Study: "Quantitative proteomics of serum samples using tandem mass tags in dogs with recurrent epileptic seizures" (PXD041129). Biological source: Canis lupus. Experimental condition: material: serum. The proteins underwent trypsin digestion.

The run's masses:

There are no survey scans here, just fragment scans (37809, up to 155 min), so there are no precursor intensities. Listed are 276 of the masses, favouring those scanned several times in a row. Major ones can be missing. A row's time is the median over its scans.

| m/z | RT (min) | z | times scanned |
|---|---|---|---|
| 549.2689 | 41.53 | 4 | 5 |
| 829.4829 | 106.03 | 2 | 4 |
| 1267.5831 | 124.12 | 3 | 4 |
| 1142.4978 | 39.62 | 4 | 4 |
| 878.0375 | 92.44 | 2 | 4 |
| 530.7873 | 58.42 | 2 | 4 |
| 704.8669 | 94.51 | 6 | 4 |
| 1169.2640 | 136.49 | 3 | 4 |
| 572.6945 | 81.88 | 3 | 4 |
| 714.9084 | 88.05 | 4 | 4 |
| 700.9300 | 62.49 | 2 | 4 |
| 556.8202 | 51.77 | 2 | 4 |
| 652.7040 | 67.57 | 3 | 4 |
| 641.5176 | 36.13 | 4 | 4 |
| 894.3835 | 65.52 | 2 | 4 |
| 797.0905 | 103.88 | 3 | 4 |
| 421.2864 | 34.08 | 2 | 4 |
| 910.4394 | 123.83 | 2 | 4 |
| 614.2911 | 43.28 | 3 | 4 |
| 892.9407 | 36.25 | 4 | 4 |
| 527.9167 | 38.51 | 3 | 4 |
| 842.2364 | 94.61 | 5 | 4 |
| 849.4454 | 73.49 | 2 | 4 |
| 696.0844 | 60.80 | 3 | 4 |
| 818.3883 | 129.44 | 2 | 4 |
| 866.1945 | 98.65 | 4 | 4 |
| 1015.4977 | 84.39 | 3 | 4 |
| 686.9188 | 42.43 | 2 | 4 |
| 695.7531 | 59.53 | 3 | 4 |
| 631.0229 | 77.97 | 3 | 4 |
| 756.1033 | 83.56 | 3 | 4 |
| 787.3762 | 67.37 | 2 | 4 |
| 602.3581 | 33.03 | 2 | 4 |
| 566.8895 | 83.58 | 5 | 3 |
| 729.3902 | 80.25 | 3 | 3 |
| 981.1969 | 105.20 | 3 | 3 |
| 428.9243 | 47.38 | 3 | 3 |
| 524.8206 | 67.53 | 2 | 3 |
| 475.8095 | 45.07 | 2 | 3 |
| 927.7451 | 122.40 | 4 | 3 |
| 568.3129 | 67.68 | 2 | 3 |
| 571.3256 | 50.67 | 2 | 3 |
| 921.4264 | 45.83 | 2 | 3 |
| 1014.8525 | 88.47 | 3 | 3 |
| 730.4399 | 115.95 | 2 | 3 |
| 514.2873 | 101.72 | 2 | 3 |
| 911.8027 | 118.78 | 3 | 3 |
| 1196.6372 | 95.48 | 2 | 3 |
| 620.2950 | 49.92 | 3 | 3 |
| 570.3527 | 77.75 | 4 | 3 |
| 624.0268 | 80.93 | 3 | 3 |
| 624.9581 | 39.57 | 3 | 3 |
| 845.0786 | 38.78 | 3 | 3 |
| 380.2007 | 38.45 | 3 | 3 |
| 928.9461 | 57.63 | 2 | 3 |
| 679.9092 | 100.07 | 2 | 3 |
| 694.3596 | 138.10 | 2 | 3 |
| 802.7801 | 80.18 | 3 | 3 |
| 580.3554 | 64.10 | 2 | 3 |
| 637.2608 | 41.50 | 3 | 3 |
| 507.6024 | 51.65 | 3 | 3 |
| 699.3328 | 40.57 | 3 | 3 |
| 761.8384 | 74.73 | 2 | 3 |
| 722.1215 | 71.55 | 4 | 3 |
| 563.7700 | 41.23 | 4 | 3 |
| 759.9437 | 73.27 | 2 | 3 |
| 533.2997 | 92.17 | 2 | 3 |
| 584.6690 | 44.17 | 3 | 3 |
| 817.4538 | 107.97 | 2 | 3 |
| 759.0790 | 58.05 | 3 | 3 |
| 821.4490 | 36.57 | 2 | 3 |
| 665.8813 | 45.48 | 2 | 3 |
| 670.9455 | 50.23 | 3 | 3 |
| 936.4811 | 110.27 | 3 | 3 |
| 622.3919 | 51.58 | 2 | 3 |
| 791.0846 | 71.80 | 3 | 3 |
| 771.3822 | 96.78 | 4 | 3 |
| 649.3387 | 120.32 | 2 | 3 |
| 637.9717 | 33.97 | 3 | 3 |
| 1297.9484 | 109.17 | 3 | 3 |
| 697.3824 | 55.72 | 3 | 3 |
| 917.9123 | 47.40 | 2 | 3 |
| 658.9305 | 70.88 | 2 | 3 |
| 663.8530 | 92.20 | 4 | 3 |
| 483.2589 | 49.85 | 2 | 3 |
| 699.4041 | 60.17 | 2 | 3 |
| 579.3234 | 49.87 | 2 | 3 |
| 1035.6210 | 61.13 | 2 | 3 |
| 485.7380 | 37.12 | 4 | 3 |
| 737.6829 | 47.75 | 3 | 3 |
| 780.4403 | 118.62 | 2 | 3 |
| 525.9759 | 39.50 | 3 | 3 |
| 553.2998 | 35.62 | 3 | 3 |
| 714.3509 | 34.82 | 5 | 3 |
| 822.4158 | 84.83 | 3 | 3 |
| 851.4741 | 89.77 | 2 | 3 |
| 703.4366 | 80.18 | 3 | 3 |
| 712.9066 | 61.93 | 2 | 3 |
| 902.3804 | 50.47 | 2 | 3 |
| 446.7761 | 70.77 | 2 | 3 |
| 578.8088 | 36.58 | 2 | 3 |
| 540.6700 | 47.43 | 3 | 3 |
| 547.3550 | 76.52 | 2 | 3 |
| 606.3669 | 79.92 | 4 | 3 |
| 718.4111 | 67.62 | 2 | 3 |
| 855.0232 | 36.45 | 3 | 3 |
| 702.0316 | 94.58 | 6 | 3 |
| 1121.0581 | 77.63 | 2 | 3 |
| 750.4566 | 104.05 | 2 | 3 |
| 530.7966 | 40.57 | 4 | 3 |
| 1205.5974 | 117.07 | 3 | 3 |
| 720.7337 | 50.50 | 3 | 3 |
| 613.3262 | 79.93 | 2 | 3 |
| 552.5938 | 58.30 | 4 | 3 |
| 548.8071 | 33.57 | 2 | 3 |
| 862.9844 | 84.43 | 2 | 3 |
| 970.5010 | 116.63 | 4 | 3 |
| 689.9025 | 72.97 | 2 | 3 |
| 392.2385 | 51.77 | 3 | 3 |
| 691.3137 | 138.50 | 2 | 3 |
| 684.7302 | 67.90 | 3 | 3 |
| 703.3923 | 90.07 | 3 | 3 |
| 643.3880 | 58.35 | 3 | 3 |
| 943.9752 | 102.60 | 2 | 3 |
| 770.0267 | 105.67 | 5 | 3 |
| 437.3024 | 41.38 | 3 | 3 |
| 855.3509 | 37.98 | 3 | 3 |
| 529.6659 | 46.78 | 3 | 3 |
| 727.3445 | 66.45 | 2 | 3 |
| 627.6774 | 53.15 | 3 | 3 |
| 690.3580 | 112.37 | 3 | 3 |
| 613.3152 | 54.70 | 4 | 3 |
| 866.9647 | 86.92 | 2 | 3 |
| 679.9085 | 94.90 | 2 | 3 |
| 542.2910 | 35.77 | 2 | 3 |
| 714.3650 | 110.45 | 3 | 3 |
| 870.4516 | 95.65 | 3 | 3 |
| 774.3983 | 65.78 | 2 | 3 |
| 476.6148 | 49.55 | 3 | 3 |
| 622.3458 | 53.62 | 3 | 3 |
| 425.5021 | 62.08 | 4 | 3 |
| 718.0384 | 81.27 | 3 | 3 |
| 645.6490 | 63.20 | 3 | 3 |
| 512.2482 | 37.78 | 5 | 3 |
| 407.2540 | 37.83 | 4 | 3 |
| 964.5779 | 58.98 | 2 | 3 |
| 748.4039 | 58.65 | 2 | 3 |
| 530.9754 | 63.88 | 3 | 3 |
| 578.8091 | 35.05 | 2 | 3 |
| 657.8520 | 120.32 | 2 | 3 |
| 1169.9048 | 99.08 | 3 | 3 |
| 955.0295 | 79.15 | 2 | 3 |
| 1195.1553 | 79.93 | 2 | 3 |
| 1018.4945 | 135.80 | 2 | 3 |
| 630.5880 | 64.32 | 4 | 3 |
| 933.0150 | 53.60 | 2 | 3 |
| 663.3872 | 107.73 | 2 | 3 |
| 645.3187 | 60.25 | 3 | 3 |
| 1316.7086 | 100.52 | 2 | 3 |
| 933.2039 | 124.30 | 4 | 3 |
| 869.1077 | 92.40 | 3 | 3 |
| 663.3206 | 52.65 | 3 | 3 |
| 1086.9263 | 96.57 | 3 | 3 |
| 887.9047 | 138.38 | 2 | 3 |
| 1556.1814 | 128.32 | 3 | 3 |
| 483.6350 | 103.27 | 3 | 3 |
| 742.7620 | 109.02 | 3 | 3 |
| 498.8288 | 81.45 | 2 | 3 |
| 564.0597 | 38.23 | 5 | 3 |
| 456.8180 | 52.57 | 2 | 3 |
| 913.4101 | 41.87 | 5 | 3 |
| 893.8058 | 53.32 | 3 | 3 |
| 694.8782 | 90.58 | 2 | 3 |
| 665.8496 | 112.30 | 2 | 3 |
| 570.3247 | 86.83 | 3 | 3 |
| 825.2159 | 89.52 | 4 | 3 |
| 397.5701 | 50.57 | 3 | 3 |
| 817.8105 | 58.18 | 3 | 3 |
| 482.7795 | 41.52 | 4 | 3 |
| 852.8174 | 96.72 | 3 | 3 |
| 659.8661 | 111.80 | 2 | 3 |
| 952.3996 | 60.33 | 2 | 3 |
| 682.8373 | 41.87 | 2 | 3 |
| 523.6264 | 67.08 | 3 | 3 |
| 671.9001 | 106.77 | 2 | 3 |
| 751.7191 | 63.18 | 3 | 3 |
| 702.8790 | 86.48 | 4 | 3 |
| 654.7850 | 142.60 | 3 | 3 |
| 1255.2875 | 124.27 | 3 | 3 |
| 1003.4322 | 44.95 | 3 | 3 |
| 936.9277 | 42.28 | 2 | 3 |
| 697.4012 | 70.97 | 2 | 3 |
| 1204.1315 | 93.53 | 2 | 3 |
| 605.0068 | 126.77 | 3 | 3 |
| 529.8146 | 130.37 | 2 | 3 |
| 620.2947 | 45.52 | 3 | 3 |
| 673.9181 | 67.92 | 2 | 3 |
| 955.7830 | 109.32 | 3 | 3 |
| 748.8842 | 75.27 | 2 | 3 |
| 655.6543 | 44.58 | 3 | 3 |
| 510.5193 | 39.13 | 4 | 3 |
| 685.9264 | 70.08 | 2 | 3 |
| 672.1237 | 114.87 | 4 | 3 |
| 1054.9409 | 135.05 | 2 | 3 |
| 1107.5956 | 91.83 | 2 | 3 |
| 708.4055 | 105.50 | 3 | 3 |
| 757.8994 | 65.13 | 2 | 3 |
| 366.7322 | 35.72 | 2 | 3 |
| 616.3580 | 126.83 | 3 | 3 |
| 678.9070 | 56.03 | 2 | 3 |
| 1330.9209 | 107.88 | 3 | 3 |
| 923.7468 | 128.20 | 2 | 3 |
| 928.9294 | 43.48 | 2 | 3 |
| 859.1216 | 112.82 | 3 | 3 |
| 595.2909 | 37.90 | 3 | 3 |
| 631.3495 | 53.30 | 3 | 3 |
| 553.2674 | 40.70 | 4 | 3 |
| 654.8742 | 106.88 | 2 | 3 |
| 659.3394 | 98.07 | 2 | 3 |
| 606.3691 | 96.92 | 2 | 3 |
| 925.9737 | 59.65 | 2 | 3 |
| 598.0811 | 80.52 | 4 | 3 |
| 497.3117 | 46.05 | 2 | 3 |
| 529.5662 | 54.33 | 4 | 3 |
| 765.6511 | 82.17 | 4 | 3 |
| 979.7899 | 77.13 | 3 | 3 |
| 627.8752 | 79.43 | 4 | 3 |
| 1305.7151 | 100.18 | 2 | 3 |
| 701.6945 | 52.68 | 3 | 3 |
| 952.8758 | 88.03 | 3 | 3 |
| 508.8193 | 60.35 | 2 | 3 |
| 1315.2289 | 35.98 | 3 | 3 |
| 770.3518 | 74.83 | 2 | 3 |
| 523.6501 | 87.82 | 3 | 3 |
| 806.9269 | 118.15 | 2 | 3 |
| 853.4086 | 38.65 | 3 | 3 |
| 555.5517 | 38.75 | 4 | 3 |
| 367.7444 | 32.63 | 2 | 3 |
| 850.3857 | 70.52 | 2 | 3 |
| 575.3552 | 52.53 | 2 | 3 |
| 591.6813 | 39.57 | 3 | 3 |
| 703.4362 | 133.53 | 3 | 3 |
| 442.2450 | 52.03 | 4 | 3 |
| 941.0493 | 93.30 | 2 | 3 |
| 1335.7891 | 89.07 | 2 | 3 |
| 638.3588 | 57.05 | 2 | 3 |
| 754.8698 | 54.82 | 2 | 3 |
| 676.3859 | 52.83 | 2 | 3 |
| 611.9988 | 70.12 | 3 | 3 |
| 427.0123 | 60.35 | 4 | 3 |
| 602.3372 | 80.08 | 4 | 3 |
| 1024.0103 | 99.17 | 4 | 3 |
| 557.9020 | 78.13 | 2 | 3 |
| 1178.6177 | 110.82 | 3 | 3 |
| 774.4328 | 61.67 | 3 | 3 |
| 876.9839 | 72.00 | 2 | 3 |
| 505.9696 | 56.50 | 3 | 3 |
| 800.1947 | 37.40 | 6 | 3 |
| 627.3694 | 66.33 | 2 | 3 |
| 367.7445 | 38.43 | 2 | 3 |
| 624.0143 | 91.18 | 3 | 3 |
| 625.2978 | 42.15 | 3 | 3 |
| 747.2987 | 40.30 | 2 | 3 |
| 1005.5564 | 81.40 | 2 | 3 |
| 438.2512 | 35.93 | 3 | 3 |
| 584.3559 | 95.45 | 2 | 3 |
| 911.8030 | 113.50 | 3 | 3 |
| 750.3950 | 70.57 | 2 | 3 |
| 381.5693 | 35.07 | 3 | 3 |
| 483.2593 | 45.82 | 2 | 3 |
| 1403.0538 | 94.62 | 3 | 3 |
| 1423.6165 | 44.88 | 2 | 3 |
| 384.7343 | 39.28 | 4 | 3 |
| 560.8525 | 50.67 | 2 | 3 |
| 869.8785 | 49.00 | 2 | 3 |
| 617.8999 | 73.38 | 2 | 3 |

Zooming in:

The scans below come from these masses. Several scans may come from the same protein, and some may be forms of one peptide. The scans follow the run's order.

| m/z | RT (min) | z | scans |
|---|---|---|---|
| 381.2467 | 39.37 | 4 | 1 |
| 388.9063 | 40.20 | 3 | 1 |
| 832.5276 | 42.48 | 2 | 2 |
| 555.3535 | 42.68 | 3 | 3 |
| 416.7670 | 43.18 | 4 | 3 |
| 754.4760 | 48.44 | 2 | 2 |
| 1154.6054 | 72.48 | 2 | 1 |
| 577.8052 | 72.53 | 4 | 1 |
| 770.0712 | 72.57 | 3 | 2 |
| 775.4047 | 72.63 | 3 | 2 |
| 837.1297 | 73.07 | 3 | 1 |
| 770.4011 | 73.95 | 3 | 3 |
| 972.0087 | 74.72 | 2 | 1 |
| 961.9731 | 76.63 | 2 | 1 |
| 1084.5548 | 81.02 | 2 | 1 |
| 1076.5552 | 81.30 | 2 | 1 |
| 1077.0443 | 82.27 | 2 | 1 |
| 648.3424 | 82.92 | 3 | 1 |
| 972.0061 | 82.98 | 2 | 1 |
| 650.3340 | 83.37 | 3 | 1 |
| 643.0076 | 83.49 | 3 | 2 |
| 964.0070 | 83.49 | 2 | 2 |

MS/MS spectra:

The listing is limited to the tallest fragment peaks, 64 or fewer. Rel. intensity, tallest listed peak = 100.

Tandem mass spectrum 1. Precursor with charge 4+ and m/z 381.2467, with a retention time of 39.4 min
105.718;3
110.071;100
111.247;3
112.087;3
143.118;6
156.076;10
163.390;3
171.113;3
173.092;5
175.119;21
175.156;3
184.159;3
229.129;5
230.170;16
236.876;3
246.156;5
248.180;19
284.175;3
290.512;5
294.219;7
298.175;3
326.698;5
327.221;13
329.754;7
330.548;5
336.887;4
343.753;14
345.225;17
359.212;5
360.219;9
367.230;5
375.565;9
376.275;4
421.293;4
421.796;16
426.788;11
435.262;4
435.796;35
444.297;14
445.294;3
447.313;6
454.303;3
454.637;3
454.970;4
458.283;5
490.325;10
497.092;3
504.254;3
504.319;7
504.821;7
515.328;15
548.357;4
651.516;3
Top hit: [+229.1629]-K[+229.1629]VPSHAVVAR - 99%
Source protein: Serotransferrin (INHCA, A0A8C0TKF4)
Ions assigned: 175.119 = y1, 246.156 = y2, 345.225 = y3, 444.297 = y4, 515.328 = y5, 326.698 = y6 2+, 294.219 = b1 2+, 343.753 = b2 2+, 435.796 = b4 2+, 504.319 = b5 2+, 229.129 = y2-NH3, 426.788 = b4-H2O 2+, 143.118 = internal AV-CO, 171.113 = internal AV, 110.071 = immonium H, 112.087 = immonium R-NH3, 230.170 = cleaved tag, 504.821 = b5 2+ isotope

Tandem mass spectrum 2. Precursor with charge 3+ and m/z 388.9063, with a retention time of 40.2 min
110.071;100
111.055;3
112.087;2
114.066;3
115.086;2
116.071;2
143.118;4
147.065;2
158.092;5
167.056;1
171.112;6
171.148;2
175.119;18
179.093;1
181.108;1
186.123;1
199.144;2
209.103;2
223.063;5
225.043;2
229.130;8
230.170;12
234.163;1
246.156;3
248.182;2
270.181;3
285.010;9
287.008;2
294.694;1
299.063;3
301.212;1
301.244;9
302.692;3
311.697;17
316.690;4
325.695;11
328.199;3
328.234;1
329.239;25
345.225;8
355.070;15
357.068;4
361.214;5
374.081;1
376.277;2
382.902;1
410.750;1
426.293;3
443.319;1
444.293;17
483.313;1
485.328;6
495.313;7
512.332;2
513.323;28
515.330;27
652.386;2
Compared with scan 1, this peptide measures about 357.26 Da lighter. The peaks in common include scan 1's y1, y2, y3, y4 and y5. Shifted by that mass, divided by the ion's charge: scan 1's b5 2+ to 325.695 (b4 2+ here).
Top hit: [+229.1629]-VPSHAVVAR - 99%
Source protein: Serotransferrin (INHCA, A0A8C0TKF4)
Ions assigned: 175.119 = y1, 246.156 = y2, 345.225 = y3, 444.293 = y4, 515.330 = y5, 652.386 = y6, 329.239 = b1, 426.293 = b2, 513.323 = b3, 325.695 = b4 2+, 361.214 = b5 2+, 410.750 = b6 2+, 158.092 = y1-NH3, 229.130 = y2-NH3, 328.199 = y3-NH3, 495.313 = b3-H2O, 316.690 = b4-H2O 2+, 301.244 = a1, 485.328 = a3, 382.902 = precursor-H2O 3+, 143.118 = internal AV-CO, 171.112 = internal AV, 171.148 = internal VV-CO, 181.108 = internal HA-CO, 199.144 = internal VV, 209.103 = internal HA, 270.181 = internal AVV, 110.071 = immonium H, 112.087 = immonium R-NH3, 230.170 = cleaved tag

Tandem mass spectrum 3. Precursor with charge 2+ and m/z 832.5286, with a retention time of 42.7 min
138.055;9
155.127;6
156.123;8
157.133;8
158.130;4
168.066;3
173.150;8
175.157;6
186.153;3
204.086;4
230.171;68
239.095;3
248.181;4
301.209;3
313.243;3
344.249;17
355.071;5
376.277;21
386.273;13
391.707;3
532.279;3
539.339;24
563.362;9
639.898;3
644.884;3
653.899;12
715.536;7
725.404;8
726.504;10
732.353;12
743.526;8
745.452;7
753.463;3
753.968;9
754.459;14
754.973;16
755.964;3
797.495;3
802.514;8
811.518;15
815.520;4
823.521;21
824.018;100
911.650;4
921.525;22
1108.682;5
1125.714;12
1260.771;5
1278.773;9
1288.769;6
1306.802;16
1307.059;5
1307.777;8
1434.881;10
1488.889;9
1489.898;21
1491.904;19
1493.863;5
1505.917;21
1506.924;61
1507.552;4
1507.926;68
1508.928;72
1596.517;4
Top hit: [+229.1629]-RK[+229.1629]PVGEYK[+229.1629] - 95%
Source protein: Serotransferrin (INHCA, A0A8C0TKF4)
Ions assigned: 376.277 = y1, 539.339 = y2, 725.404 = y4, 921.525 = y6, 1278.773 = y7, 639.898 = y7 2+, 386.273 = b1, 743.526 = b2, 1125.714 = b6, 563.362 = b6 2+, 1288.769 = b7, 644.884 = b7 2+, 1260.771 = y7-H2O, 726.504 = b2-NH3, 1108.682 = b6-NH3, 715.536 = a2, 823.521 = precursor-H2O 2+, 824.018 = precursor-NH3 2+, 230.171 = cleaved tag

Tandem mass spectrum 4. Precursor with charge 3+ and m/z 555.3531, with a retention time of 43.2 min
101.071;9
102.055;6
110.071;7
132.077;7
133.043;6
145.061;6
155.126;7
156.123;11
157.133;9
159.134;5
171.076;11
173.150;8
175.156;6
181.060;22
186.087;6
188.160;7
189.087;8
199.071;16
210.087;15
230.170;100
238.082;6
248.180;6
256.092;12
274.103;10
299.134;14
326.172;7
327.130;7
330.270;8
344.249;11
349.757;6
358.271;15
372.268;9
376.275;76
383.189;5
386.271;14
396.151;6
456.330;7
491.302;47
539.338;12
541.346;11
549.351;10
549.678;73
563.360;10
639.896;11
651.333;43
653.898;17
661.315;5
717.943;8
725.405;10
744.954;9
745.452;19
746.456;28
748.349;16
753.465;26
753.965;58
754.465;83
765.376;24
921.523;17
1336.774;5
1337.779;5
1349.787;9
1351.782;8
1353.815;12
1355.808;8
The same neutral mass as scan 3, at another charge and at about the same time. Shared peaks include scan 3's b1, b6 2+, y1, y2, y4, y6 and y7 2+.
Top hit: [+229.1629]-RK[+229.1629]PVGEYK[+229.1629] - 98%
Source protein: Serotransferrin (INHCA, A0A8C0TKF4)
Ions assigned: 376.275 = y1, 539.338 = y2, 725.405 = y4, 921.523 = y6, 639.896 = y7 2+, 386.271 = b1, 372.268 = b2 2+, 563.360 = b6 2+, 549.351 = precursor-H2O 3+, 549.678 = precursor-NH3 3+, 383.189 = internal PVGE, 102.055 = immonium E, 230.170 = cleaved tag

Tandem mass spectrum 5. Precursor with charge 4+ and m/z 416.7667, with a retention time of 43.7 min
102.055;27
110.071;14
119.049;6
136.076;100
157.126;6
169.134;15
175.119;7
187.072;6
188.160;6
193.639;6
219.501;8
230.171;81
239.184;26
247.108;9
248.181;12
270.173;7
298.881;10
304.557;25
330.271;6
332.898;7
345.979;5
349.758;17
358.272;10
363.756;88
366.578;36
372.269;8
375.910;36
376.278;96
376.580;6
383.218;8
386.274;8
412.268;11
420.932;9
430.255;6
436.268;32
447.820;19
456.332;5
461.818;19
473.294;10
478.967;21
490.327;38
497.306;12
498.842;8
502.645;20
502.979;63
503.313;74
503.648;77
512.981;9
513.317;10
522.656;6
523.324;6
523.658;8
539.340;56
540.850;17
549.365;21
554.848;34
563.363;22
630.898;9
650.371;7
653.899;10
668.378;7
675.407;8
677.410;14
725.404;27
The same neutral mass as scan 4, at another charge and at about the same time. Recurring here: that scan's b1, b2 2+, b6 2+, y1, y2 and y4.
Top hit: [+229.1629]-RK[+229.1629]PVGEYK[+229.1629] - 99%
Source protein: Serotransferrin (INHCA, A0A8C0TKF4)
Ions assigned: 376.278 = y1, 539.340 = y2, 270.173 = y2 2+, 668.378 = y3, 725.404 = y4, 386.274 = b1, 193.639 = b1 2+, 372.269 = b2 2+, 498.842 = b5 2+, 332.898 = b5 3+, 563.363 = b6 2+, 375.910 = b6 3+, 650.371 = y3-H2O, 630.898 = y7-H2O 2+, 363.756 = b2-NH3 2+, 461.818 = b4-NH3 2+, 490.327 = b5-NH3 2+, 554.848 = b6-NH3 2+, 358.272 = a1, 412.268 = precursor-H2O 4+, 187.072 = internal GE, 102.055 = immonium E, 136.076 = immonium Y, 230.171 = cleaved tag

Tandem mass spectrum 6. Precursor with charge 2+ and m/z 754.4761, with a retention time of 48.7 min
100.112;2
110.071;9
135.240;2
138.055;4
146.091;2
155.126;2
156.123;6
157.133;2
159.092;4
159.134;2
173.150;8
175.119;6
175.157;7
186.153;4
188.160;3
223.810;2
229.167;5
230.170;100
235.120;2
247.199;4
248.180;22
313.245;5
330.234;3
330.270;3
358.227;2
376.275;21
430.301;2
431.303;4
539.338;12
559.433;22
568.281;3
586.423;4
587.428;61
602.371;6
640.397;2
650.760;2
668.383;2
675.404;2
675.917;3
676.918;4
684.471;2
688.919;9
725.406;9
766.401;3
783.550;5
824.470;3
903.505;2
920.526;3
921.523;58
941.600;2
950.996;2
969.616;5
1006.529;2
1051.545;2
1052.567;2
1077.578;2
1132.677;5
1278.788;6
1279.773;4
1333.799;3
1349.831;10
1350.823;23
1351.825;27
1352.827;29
Compared with scan 4, the neutral mass is about 156.10 Da lighter. Recurring here: that scan's y1, y2, y4 and y6.
Top hit: [+229.1629]-K[+229.1629]PVGEYK[+229.1629] - 99%
Source protein: Serotransferrin (INHCA, A0A8C0TKF4)
Ions assigned: 376.275 = y1, 539.338 = y2, 668.383 = y3, 725.406 = y4, 824.470 = y5, 921.523 = y6, 587.428 = b1, 783.550 = b3, 969.616 = b5, 1132.677 = b6, 903.505 = y6-H2O, 559.433 = a1, 230.170 = cleaved tag

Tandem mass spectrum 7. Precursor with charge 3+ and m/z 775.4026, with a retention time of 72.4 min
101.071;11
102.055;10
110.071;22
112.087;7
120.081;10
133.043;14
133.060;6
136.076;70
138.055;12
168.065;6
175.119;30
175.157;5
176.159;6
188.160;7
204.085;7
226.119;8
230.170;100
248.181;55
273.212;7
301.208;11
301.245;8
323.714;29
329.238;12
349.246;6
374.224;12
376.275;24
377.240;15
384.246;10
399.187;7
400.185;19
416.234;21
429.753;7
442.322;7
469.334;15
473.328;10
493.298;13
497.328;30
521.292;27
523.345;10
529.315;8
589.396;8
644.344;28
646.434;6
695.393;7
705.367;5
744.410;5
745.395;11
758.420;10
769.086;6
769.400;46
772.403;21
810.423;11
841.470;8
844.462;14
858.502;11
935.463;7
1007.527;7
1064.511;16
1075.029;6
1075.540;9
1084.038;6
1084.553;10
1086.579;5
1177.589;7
Top hit: no peptide assigned

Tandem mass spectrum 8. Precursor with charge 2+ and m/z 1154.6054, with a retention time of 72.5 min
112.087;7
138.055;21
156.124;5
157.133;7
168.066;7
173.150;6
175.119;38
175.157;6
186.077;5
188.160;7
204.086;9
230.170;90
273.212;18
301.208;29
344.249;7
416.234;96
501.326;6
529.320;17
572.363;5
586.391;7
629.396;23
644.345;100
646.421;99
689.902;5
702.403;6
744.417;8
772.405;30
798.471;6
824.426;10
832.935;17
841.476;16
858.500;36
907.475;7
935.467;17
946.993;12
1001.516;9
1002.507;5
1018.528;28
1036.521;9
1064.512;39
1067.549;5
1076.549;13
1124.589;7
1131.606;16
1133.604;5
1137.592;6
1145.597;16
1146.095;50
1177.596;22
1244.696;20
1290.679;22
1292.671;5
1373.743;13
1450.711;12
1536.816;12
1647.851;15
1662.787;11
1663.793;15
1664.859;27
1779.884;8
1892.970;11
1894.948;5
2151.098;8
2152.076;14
Top hit: [+229.1629]-ADLDQYELLC[+57.0215]PDNK[+229.1629]R - 99%
Source protein: Serotransferrin (INHCA, A0A8C0TKF4)
Ions assigned: 175.119 = y1, 646.421 = y3, 858.500 = y5, 1018.528 = y6, 1131.606 = y7, 1244.696 = y8, 1373.743 = y9, 1536.816 = y10, 1664.859 = y11, 832.935 = y11 2+, 1779.884 = y12, 1892.970 = y13, 946.993 = y13 2+, 301.208 = b1, 416.234 = b2, 529.320 = b3, 644.345 = b4, 772.405 = b5, 935.467 = b6, 1064.512 = b7, 1177.596 = b8, 1290.679 = b9, 1450.711 = b10, 1662.787 = b12, 1067.549 = b14 2+, 629.396 = y3-NH3, 744.417 = y4-NH3, 841.476 = y5-NH3, 1647.851 = y11-NH3, 824.426 = y11-NH3 2+, 273.212 = a1, 501.326 = a3, 907.475 = a6, 1036.521 = a7, 1145.597 = precursor-H2O 2+, 1146.095 = precursor-NH3 2+, 112.087 = immonium R-NH3, 230.170 = cleaved tag, 1663.793 = b12 isotope

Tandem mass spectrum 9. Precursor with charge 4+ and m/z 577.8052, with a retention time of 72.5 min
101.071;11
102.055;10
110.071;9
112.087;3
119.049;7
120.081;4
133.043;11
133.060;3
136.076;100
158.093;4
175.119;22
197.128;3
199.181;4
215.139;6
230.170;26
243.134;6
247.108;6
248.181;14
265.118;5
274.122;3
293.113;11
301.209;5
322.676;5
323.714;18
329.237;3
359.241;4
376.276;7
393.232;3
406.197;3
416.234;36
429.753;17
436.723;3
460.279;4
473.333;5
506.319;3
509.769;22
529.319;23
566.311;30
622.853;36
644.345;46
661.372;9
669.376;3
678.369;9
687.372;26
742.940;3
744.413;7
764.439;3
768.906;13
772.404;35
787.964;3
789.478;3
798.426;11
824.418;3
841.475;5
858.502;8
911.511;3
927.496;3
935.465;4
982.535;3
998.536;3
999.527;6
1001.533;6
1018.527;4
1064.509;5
The same neutral mass as scan 8, in a different charge state and at about the same time. The peaks in common include scan 8's b3, b4, b5, b6, b7, y1, y5 and y6.
Top hit: [+229.1629]-ADLDQYELLC[+57.0215]PDNK[+229.1629]R - 99%
Source protein: Serotransferrin (INHCA, A0A8C0TKF4)
Ions assigned: 175.119 = y1, 323.714 = y3 2+, 858.502 = y5, 429.753 = y5 2+, 1018.527 = y6, 509.769 = y6 2+, 566.311 = y7 2+, 622.853 = y8 2+, 687.372 = y9 2+, 768.906 = y10 2+, 301.209 = b1, 416.234 = b2, 529.319 = b3, 644.345 = b4, 772.404 = b5, 935.465 = b6, 1064.509 = b7, 158.093 = y1-NH3, 744.413 = y4-NH3, 841.475 = y5-NH3, 678.369 = y9-H2O 2+, 824.418 = y11-NH3 2+, 215.139 = internal EL-CO, 243.134 = internal EL, 265.118 = internal YE-CO, 274.122 = internal LC[+57.0215], 293.113 = internal YE, 406.197 = internal YEL, 101.071 = immonium Q, 102.055 = immonium E, 112.087 = immonium R-NH3, 133.043 = immonium C(cam), 136.076 = immonium Y, 230.170 = cleaved tag

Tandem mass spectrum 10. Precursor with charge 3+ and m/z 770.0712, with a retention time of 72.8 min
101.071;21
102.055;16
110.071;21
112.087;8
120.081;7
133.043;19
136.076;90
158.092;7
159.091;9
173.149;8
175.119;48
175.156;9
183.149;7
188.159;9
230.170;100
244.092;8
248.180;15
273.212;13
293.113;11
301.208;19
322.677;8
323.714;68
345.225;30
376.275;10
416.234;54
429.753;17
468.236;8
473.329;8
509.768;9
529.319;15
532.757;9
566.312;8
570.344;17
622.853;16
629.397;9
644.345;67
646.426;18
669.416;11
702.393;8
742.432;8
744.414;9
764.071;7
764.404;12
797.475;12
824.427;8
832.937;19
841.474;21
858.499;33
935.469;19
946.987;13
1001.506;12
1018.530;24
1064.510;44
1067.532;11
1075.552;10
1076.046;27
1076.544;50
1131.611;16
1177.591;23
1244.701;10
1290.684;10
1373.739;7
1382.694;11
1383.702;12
Same neutral mass as scan 9, at another charge and at about the same time. Shared peaks include scan 9's y1, y3 2+, y5, y5 2+, y6, y6 2+, y7 2+ and y8 2+.
Top hit: [+229.1629]-ADLDQYELLC[+57.0215]PDNK[+229.1629]R - 99%
Source protein: Serotransferrin (INHCA, A0A8C0TKF4)
Ions assigned: 175.119 = y1, 646.426 = y3, 323.714 = y3 2+, 858.499 = y5, 429.753 = y5 2+, 1018.530 = y6, 509.768 = y6 2+, 1131.611 = y7, 566.312 = y7 2+, 1244.701 = y8, 622.853 = y8 2+, 1373.739 = y9, 832.937 = y11 2+, 946.987 = y13 2+, 301.208 = b1, 416.234 = b2, 529.319 = b3, 644.345 = b4, 935.469 = b6, 1064.510 = b7, 1177.591 = b8, 1290.684 = b9, 158.092 = y1-NH3, 629.397 = y3-NH3, 744.414 = y4-NH3, 841.474 = y5-NH3, 1001.506 = y6-NH3, 824.427 = y11-NH3 2+, 273.212 = a1, 764.071 = precursor-H2O 3+, 764.404 = precursor-NH3 3+, 244.092 = internal DQ, 293.113 = internal YE, 101.071 = immonium Q, 102.055 = immonium E, 112.087 = immonium R-NH3, 133.043 = immonium C(cam), 136.076 = immonium Y, 230.170 = cleaved tag

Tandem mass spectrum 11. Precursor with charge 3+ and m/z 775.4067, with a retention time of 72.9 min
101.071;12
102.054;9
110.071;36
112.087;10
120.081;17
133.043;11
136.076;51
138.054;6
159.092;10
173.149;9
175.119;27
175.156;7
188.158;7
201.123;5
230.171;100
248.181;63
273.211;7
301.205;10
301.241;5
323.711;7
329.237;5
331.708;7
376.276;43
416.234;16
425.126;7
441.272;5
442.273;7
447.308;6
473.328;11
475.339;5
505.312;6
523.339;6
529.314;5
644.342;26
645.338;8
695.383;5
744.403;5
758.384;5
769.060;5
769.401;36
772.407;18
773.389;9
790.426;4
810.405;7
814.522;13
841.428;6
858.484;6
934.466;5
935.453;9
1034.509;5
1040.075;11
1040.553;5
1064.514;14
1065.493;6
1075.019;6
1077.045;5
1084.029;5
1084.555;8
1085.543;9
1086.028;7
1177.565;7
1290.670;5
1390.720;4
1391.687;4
Relative to scan 8, the neutral mass is about 16.00 Da heavier. The peaks in common include that scan's b2, b3, b4, b5, b6, b7, b9 and y1. Moved by the same mass: scan 8's y6 to 1034.509.
Top hit: [+229.1629]-ADLDQYELLC[+57.0215]P[+15.9949]DNK[+229.1629]R - 70%
Source protein: Serotransferrin (INHCA, A0A8C0TKF4), if the peptide is right
Ions assigned: 175.119 = y1, 323.711 = y3 2+, 1034.509 = y6, 695.383 = y9 2+, 301.205 = b1, 416.234 = b2, 529.314 = b3, 644.342 = b4, 772.407 = b5, 935.453 = b6, 1064.514 = b7, 1177.565 = b8, 1290.670 = b9, 744.403 = y4-NH3, 273.211 = a1, 769.401 = precursor-H2O 3+, 101.071 = immonium Q, 102.054 = immonium E, 112.087 = immonium R-NH3, 133.043 = immonium C(cam), 136.076 = immonium Y, 230.171 = cleaved tag

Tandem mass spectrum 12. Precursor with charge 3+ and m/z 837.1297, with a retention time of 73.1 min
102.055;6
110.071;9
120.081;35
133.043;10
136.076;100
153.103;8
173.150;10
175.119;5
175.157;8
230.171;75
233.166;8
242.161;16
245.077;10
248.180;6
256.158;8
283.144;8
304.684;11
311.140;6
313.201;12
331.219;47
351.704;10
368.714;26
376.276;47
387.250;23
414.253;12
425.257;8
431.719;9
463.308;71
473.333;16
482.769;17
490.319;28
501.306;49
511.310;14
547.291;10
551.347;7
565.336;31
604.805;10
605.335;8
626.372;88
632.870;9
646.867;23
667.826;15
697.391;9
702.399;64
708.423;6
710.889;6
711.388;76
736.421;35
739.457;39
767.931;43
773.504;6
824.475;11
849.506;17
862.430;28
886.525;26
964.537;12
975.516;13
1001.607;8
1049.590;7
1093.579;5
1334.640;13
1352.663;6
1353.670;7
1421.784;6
Top hit: [+229.1629]-K[+229.1629]ADLDQYELLC[+57.0215]PDNK[+229.1629] - 90%
Source protein: Serotransferrin (INHCA, A0A8C0TKF4)
Ions assigned: 376.276 = y1, 490.319 = y2, 702.399 = y4, 351.704 = y4 2+, 862.430 = y5, 431.719 = y5 2+, 975.516 = y6, 387.250 = b3 2+, 1001.607 = b5, 501.306 = b5 2+, 565.336 = b6 2+, 646.867 = b7 2+, 711.388 = b8 2+, 767.931 = b9 2+, 824.475 = b10 2+, 102.055 = immonium E, 133.043 = immonium C(cam), 136.076 = immonium Y, 230.171 = cleaved tag

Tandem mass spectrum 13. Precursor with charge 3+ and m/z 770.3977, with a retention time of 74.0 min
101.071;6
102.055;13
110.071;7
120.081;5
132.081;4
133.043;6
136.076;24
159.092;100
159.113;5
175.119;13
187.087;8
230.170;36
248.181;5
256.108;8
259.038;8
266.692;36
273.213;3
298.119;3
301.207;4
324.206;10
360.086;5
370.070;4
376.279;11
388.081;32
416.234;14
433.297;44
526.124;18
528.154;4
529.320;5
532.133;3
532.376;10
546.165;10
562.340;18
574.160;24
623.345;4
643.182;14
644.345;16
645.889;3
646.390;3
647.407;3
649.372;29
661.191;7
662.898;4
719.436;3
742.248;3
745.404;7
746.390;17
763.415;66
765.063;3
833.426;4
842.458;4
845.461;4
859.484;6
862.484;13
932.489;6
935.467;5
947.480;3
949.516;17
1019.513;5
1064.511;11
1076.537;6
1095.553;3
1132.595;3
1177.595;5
Compared with scan 8, this peptide measures about 0.98 Da heavier. The peaks in common include that scan's b1, b2, b3, b4, b6, b7, b8 and y1. Moved by the same mass, divided by the ion's charge: that scan's y3 to 647.407, y5 to 859.484, y6 to 1019.513, y7 to 1132.595, y11 2+ to 833.426.
Top hit: [+229.1629]-ADLDQYELLC[+57.0215]PDN[+0.9840]K[+229.1629]R - 99%
Source protein: Serotransferrin (INHCA, A0A8C0TKF4)
Ions assigned: 175.119 = y1, 532.376 = y2, 266.692 = y2 2+, 647.407 = y3, 324.206 = y3 2+, 859.484 = y5, 1019.513 = y6, 1132.595 = y7, 623.345 = y8 2+, 833.426 = y11 2+, 947.480 = y13 2+, 301.207 = b1, 416.234 = b2, 529.320 = b3, 644.345 = b4, 935.467 = b6, 1064.511 = b7, 1177.595 = b8, 745.404 = y4-NH3, 842.458 = y5-NH3, 273.213 = a1, 101.071 = immonium Q, 102.055 = immonium E, 133.043 = immonium C(cam), 136.076 = immonium Y, 230.170 = cleaved tag

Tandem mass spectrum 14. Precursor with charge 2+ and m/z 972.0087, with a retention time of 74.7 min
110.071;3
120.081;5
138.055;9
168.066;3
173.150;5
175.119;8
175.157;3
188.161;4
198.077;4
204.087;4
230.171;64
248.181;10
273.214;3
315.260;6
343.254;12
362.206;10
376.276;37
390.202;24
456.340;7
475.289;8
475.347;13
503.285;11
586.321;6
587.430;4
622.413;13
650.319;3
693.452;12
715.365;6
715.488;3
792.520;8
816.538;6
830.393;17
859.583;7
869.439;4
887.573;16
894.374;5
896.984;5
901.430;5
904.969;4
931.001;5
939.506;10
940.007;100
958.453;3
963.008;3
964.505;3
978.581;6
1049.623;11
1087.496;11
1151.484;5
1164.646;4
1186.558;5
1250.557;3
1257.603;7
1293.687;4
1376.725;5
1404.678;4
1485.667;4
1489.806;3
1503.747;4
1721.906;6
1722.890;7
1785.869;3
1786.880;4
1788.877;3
Top hit: [+229.1629]-C[+57.0215]LM[+15.9949]EDAGEVAFVK[+229.1629] - 99%
Source protein: Serotransferrin (INHCA, A0A8C0TKF4)
Ions assigned: 376.276 = y1, 475.347 = y2, 622.413 = y3, 693.452 = y4, 792.520 = y5, 978.581 = y7, 1049.623 = y8, 1164.646 = y9, 1293.687 = y10, 390.202 = b1, 503.285 = b2, 650.319 = b3, 1151.484 = b8, 1250.557 = b9, 1376.725 = y11-CH4SO, 1489.806 = y12-CH4SO, 586.321 = b3-CH4SO, 715.365 = b4-CH4SO, 830.393 = b5-CH4SO, 901.430 = b6-CH4SO, 958.453 = b7-CH4SO, 1087.496 = b8-CH4SO, 1186.558 = b9-CH4SO, 1257.603 = b10-CH4SO, 362.206 = a1, 475.289 = a2, 940.007 = precursor-CH4SO 2+, 963.008 = precursor-H2O 2+, 120.081 = immonium F, 230.171 = cleaved tag

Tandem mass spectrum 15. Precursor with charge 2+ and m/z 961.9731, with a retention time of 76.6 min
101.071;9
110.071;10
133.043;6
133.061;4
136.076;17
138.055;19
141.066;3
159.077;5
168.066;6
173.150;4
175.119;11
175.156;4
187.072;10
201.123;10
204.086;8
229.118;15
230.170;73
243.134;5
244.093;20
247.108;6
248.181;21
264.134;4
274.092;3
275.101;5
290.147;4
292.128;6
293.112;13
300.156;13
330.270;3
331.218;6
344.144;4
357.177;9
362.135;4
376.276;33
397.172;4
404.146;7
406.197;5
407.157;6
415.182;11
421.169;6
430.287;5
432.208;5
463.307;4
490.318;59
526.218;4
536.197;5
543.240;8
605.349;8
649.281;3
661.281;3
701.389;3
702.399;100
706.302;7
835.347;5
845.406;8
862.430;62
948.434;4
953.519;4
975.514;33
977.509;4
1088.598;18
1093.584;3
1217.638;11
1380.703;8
Against scan 12, this peptide measures about 586.44 Da lighter. Recurring here: scan 12's y1, y2, y4, y5 and y6. Moved by the same mass: scan 12's b5 to 415.182 (b4 here).
Top hit: ADLDQYELLC[+57.0215]PDNK[+229.1629] - 99%
Source protein: Serotransferrin (INHCA, A0A8C0TKF4)
Ions assigned: 376.276 = y1, 490.318 = y2, 605.349 = y3, 702.399 = y4, 862.430 = y5, 975.514 = y6, 1088.598 = y7, 1217.638 = y8, 1380.703 = y9, 187.072 = b2, 300.156 = b3, 415.182 = b4, 543.240 = b5, 706.302 = b6, 835.347 = b7, 948.434 = b8, 845.406 = y5-NH3, 397.172 = b4-H2O, 526.218 = b5-NH3, 159.077 = a2, 201.123 = internal DL-CO, 229.118 = internal DL, 243.134 = internal EL, 244.093 = internal DQ, 264.134 = internal QY-CO, 275.101 = internal YE-H2O, 292.128 = internal QY, 293.112 = internal YE, 344.144 = internal DLD, 357.177 = internal LDQ, 406.197 = internal YEL, 407.157 = internal DQY, 421.169 = internal QYE, 536.197 = internal DQYE, 101.071 = immonium Q, 133.043 = immonium C(cam), 136.076 = immonium Y, 230.170 = cleaved tag

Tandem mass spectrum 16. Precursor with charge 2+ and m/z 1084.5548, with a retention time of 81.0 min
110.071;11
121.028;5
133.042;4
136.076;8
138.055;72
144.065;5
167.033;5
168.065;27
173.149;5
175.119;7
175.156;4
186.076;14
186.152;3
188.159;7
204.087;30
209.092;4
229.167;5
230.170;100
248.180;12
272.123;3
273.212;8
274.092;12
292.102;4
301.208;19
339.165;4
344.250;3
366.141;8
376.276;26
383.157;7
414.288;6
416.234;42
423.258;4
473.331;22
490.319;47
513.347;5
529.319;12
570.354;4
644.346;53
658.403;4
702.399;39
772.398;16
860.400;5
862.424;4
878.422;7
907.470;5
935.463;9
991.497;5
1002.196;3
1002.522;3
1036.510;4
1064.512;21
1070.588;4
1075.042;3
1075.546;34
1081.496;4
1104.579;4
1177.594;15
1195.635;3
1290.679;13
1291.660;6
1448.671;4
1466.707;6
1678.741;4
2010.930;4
Compared with scan 9, this peptide measures about 140.10 Da lighter. Shared peaks include scan 9's b1, b2, b3, b4, b5, b6 and b7. Shifted by that mass: that scan's y6 to 878.422 (y5 here).
Top hit: [+229.1629]-ADLDQYELLC[+57.0215]P[+15.9949]DNK[+229.1629] - 60%
Source protein: Serotransferrin (INHCA, A0A8C0TKF4), if the peptide is right
Ions assigned: 376.276 = y1, 490.319 = y2, 878.422 = y5, 301.208 = b1, 416.234 = b2, 529.319 = b3, 644.346 = b4, 772.398 = b5, 935.463 = b6, 1064.512 = b7, 1177.594 = b8, 1290.679 = b9, 273.212 = a1, 907.470 = a6, 1036.510 = a7, 1075.546 = precursor-H2O 2+, 133.042 = immonium C(cam), 136.076 = immonium Y, 230.170 = cleaved tag

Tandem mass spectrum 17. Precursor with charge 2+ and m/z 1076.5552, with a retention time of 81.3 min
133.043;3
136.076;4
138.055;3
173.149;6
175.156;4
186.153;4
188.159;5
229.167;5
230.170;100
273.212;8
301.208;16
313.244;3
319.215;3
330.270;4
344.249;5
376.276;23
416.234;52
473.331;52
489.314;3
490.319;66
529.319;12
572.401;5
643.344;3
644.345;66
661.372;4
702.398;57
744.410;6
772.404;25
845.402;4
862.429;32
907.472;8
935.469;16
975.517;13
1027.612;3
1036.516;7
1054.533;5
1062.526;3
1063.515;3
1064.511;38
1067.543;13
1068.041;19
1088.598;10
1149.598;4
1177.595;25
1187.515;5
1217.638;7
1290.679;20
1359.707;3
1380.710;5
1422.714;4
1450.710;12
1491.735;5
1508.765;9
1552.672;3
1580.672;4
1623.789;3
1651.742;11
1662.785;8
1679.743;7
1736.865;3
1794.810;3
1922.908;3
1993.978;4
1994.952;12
Against scan 15, this peptide measures about 229.16 Da heavier. Recurring here: that scan's y1, y2, y4, y5, y6, y7, y8 and y9. Shifted by that mass: that scan's b2 to 416.234, b3 to 529.319, b4 to 644.345, b5 to 772.404, b6 to 935.469.
Top hit: [+229.1629]-ADLDQYELLC[+57.0215]PDNK[+229.1629] - 99%
Source protein: Serotransferrin (INHCA, A0A8C0TKF4)
Ions assigned: 376.276 = y1, 490.319 = y2, 702.398 = y4, 862.429 = y5, 975.517 = y6, 1088.598 = y7, 1217.638 = y8, 1380.710 = y9, 1508.765 = y10, 1623.789 = y11, 1736.865 = y12, 301.208 = b1, 416.234 = b2, 529.319 = b3, 644.345 = b4, 772.404 = b5, 935.469 = b6, 1064.511 = b7, 1177.595 = b8, 1290.679 = b9, 1450.710 = b10, 1662.785 = b12, 845.402 = y5-NH3, 1491.735 = y10-NH3, 273.212 = a1, 744.410 = a5, 907.472 = a6, 1036.516 = a7, 1149.598 = a8, 1422.714 = a10, 1067.543 = precursor-H2O 2+, 1068.041 = precursor-NH3 2+, 133.043 = immonium C(cam), 136.076 = immonium Y, 230.170 = cleaved tag

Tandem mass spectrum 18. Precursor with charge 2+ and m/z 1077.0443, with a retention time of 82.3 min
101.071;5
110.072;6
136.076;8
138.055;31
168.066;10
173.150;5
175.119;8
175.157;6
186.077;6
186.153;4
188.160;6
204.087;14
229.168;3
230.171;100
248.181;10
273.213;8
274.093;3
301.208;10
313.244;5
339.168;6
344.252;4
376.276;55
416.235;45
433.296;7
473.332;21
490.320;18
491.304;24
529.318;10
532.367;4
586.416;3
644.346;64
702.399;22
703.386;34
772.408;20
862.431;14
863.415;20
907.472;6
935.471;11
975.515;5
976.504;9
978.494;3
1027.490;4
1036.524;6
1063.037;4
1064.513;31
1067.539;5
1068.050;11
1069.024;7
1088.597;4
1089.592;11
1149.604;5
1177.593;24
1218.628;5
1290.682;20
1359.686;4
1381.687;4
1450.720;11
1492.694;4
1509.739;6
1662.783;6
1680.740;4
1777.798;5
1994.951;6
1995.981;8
Against scan 17, the neutral mass is about 0.98 Da heavier. The peaks in common include scan 17's b5, b6, b7, b8, b9, b10, b12 and y1. Shifted by that mass: scan 17's y2 to 491.304, y4 to 703.386, y5 to 863.415, y6 to 976.504, y7 to 1089.592.
Top hit: [+229.1629]-ADLDQYELLC[+57.0215]PDN[+0.9840]K[+229.1629] - 99%
Source protein: Serotransferrin (INHCA, A0A8C0TKF4)
Ions assigned: 376.276 = y1, 491.304 = y2, 703.386 = y4, 863.415 = y5, 976.504 = y6, 1089.592 = y7, 1218.628 = y8, 1381.687 = y9, 1509.739 = y10, 301.208 = b1, 416.235 = b2, 529.318 = b3, 644.346 = b4, 772.408 = b5, 935.471 = b6, 1064.513 = b7, 1177.593 = b8, 1290.682 = b9, 1450.720 = b10, 1662.783 = b12, 1777.798 = b13, 273.213 = a1, 907.472 = a6, 1036.524 = a7, 1149.604 = a8, 1068.050 = precursor-H2O 2+, 101.071 = immonium Q, 136.076 = immonium Y, 230.171 = cleaved tag

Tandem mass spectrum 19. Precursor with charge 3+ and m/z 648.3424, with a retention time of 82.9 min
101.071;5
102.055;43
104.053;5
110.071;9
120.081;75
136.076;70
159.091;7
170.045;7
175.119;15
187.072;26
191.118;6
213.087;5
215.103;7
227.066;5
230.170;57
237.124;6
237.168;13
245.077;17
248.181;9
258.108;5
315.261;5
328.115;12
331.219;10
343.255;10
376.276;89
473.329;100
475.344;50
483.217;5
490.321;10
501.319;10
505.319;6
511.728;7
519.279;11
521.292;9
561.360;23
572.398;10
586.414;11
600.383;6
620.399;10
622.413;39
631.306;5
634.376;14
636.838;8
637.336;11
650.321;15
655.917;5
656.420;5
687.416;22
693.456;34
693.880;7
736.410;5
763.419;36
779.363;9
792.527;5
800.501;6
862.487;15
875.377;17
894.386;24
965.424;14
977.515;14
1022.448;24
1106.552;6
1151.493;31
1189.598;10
Same neutral mass as scan 14, in a different charge state, but 8 min later. Shared peaks include scan 14's b3, b8, y1, y2, y3 and y4.
Top hit: [+229.1629]-C[+57.0215]LM[+15.9949]EDAGEVAFVK[+229.1629] - 90%
Source protein: Serotransferrin (INHCA, A0A8C0TKF4)
Ions assigned: 376.276 = y1, 475.344 = y2, 622.413 = y3, 693.456 = y4, 650.321 = b3, 779.363 = b4, 894.386 = b5, 965.424 = b6, 1022.448 = b7, 1151.493 = b8, 258.108 = internal AGE, 102.055 = immonium E, 104.053 = immonium M, 120.081 = immonium F, 230.170 = cleaved tag

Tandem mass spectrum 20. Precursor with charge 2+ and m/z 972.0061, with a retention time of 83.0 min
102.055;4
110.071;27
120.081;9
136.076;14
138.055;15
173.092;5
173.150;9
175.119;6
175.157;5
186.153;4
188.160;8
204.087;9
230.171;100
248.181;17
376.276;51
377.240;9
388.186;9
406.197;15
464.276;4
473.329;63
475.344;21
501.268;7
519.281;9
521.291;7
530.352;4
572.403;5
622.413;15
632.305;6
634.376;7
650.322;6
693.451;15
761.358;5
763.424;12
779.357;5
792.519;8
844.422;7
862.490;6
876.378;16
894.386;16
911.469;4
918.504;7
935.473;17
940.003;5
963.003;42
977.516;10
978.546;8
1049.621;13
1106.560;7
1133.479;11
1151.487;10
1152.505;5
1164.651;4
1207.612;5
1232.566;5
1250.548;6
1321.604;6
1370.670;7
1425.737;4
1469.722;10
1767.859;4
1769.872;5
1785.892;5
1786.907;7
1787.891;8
The same precursor as scan 14, but 8 min later. Recurring here: scan 14's b9, y1, y2, y3, y4, y5, y8 and y9.
Top hit: [+229.1629]-C[+57.0215]LM[+15.9949]EDAGEVAFVK[+229.1629] - 99%
Source protein: Serotransferrin (INHCA, A0A8C0TKF4)
Ions assigned: 376.276 = y1, 475.344 = y2, 622.413 = y3, 693.451 = y4, 792.519 = y5, 1049.621 = y8, 1164.651 = y9, 650.322 = b3, 779.357 = b4, 894.386 = b5, 1151.487 = b8, 1250.548 = b9, 1321.604 = b10, 632.305 = b3-H2O, 761.358 = b4-H2O, 876.378 = b5-H2O, 1133.479 = b8-H2O, 1232.566 = b9-H2O, 940.003 = precursor-CH4SO 2+, 963.003 = precursor-H2O 2+, 102.055 = immonium E, 120.081 = immonium F, 230.171 = cleaved tag

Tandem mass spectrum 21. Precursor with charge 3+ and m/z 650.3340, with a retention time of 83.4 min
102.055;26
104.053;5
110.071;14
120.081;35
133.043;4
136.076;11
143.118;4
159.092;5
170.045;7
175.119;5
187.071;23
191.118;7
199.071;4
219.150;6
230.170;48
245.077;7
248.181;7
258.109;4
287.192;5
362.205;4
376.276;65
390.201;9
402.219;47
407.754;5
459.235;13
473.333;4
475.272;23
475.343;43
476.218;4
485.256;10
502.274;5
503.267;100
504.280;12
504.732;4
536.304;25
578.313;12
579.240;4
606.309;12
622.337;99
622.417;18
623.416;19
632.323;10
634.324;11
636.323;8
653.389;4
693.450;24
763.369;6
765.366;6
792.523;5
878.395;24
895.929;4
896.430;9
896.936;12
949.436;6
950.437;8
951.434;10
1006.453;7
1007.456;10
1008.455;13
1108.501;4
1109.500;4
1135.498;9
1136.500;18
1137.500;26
Relative to scan 19, this peptide measures about 5.97 Da heavier. Recurring here: scan 19's y1, y2, y3 and y4.
Top hit: [+229.1629]-C[+57.0215]LMEDAGEVAFVK[+229.1629] + a sodium ion in place of a proton (+21.982 Da) (site open) - 90%
Source protein: Serotransferrin (INHCA, A0A8C0TKF4)
Ions assigned: 376.276 = y1, 475.343 = y2, 622.417 = y3, 693.450 = y4, 792.523 = y5, 536.304 = y8 2+, 390.201 = b1, 634.324 = b3, 763.369 = b4, 878.395 = b5, 949.436 = b6, 1006.453 = b7, 362.205 = a1, 102.055 = immonium E, 104.053 = immonium M, 120.081 = immonium F, 133.043 = immonium C(cam), 230.170 = cleaved tag

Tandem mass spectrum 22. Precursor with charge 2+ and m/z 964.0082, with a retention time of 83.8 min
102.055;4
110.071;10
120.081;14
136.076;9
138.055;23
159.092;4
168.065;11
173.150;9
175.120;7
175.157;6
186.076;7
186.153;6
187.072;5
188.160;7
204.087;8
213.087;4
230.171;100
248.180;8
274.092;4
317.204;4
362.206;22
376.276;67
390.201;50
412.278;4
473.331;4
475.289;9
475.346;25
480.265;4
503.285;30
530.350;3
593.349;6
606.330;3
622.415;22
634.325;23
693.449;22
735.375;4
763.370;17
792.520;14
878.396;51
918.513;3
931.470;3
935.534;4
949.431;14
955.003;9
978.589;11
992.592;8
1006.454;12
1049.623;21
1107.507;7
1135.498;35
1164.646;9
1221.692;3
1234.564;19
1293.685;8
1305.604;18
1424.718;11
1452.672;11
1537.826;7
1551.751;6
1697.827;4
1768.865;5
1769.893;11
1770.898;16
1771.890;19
Compared with scan 20, the neutral mass is about 16.00 Da lighter. Recurring here: that scan's y1, y2, y3, y4, y5, y8 and y9. Shifted by that mass: that scan's b3 to 634.325, b4 to 763.370, b5 to 878.396, b8 to 1135.498, b9 to 1234.564.
Top hit: [+229.1629]-C[+57.0215]LMEDAGEVAFVK[+229.1629] - 99%
Source protein: Serotransferrin (INHCA, A0A8C0TKF4)
Ions assigned: 376.276 = y1, 475.346 = y2, 622.415 = y3, 693.449 = y4, 792.520 = y5, 978.589 = y7, 1049.623 = y8, 1164.646 = y9, 1293.685 = y10, 1424.718 = y11, 1537.826 = y12, 390.201 = b1, 503.285 = b2, 634.325 = b3, 763.370 = b4, 878.396 = b5, 949.431 = b6, 1006.454 = b7, 1135.498 = b8, 1234.564 = b9, 1305.604 = b10, 1452.672 = b11, 1551.751 = b12, 362.206 = a1, 475.289 = a2, 606.330 = a3, 735.375 = a4, 1107.507 = a8, 955.003 = precursor-H2O 2+, 187.072 = internal DA, 102.055 = immonium E, 120.081 = immonium F, 230.171 = cleaved tag

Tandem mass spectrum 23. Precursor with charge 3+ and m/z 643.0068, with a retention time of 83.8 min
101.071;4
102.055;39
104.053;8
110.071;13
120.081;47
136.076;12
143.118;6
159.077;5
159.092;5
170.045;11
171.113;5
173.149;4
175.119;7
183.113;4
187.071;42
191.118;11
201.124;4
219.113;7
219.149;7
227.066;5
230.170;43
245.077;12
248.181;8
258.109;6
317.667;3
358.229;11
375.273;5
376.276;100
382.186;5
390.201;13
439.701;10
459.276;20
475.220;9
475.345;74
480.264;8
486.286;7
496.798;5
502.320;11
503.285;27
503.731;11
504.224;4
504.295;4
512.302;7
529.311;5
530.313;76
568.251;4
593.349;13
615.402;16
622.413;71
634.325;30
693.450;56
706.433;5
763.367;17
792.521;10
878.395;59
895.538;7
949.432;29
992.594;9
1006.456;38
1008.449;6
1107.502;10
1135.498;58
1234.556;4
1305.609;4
Same neutral mass as scan 22, at another charge and at about the same time. Recurring here: scan 22's b8, b9, b10, y1, y2, y3, y4 and y5.
Top hit: [+229.1629]-C[+57.0215]LMEDAGEVAFVK[+229.1629] - 99%
Source protein: Serotransferrin (INHCA, A0A8C0TKF4)
Ions assigned: 376.276 = y1, 475.345 = y2, 622.413 = y3, 693.450 = y4, 792.521 = y5, 390.201 = b1, 503.285 = b2, 634.325 = b3, 763.367 = b4, 878.395 = b5, 949.432 = b6, 1006.456 = b7, 1135.498 = b8, 1234.556 = b9, 1305.609 = b10, 1107.502 = a8, 143.118 = internal VA-CO, 159.077 = internal DA-CO, 171.113 = internal VA, 187.071 = internal DA, 191.118 = internal AF-CO, 219.113 = internal AF, 227.066 = internal ED-H2O, 245.077 = internal ED, 258.109 = internal AGE, 102.055 = immonium E, 104.053 = immonium M, 120.081 = immonium F, 230.170 = cleaved tag

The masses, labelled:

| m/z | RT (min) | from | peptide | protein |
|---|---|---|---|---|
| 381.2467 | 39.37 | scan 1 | [+229.1629]-K[+229.1629]VPSHAVVAR | INHCA |
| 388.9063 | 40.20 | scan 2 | [+229.1629]-VPSHAVVAR | INHCA |
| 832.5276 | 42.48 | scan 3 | [+229.1629]-RK[+229.1629]PVGEYK[+229.1629] | INHCA |
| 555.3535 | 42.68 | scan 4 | [+229.1629]-RK[+229.1629]PVGEYK[+229.1629] | INHCA |
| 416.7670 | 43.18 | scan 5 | [+229.1629]-RK[+229.1629]PVGEYK[+229.1629] | INHCA |
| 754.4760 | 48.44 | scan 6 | [+229.1629]-K[+229.1629]PVGEYK[+229.1629] | INHCA |
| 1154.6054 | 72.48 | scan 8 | [+229.1629]-ADLDQYELLC[+57.0215]PDNK[+229.1629]R | INHCA |
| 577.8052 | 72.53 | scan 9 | [+229.1629]-ADLDQYELLC[+57.0215]PDNK[+229.1629]R | INHCA |
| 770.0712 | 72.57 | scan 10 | [+229.1629]-ADLDQYELLC[+57.0215]PDNK[+229.1629]R | INHCA |
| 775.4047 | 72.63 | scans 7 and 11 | [+229.1629]-ADLDQYELLC[+57.0215]P[+15.9949]DNK[+229.1629]R (uncertain) | INHCA, if the peptide is right |
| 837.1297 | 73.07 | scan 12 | [+229.1629]-K[+229.1629]ADLDQYELLC[+57.0215]PDNK[+229.1629] | INHCA |
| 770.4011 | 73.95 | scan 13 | [+229.1629]-ADLDQYELLC[+57.0215]PDN[+0.9840]K[+229.1629]R | INHCA |
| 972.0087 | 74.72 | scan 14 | [+229.1629]-C[+57.0215]LM[+15.9949]EDAGEVAFVK[+229.1629] | INHCA |
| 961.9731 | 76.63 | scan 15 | ADLDQYELLC[+57.0215]PDNK[+229.1629] | INHCA |
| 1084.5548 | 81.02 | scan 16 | [+229.1629]-ADLDQYELLC[+57.0215]P[+15.9949]DNK[+229.1629] (uncertain) | INHCA, if the peptide is right |
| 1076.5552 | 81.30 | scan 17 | [+229.1629]-ADLDQYELLC[+57.0215]PDNK[+229.1629] | INHCA |
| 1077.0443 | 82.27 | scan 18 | [+229.1629]-ADLDQYELLC[+57.0215]PDN[+0.9840]K[+229.1629] | INHCA |
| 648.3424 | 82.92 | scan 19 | [+229.1629]-C[+57.0215]LM[+15.9949]EDAGEVAFVK[+229.1629] | INHCA |
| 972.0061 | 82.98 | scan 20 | [+229.1629]-C[+57.0215]LM[+15.9949]EDAGEVAFVK[+229.1629] | INHCA |
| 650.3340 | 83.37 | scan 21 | [+229.1629]-C[+57.0215]LMEDAGEVAFVK[+229.1629] and a sodium ion in place of a proton (+21.982 Da), position not fixed by the fragments | INHCA |
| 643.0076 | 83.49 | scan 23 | [+229.1629]-C[+57.0215]LMEDAGEVAFVK[+229.1629] | INHCA |
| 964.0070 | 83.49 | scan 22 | [+229.1629]-C[+57.0215]LMEDAGEVAFVK[+229.1629] | INHCA |

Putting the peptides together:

- Scans 1, 2, 3, 4, 5, 6, 8, 9, 10, 12, 13, 14, 15, 17, 18, 19, 20, 21, 22 and 23: 8 peptides of Serotransferrin (INHCA, A0A8C0TKF4). These scans cover residues 267-279, 290-312 and 318-327 of its 756 residues. Scans 11 and 16 may belong here too.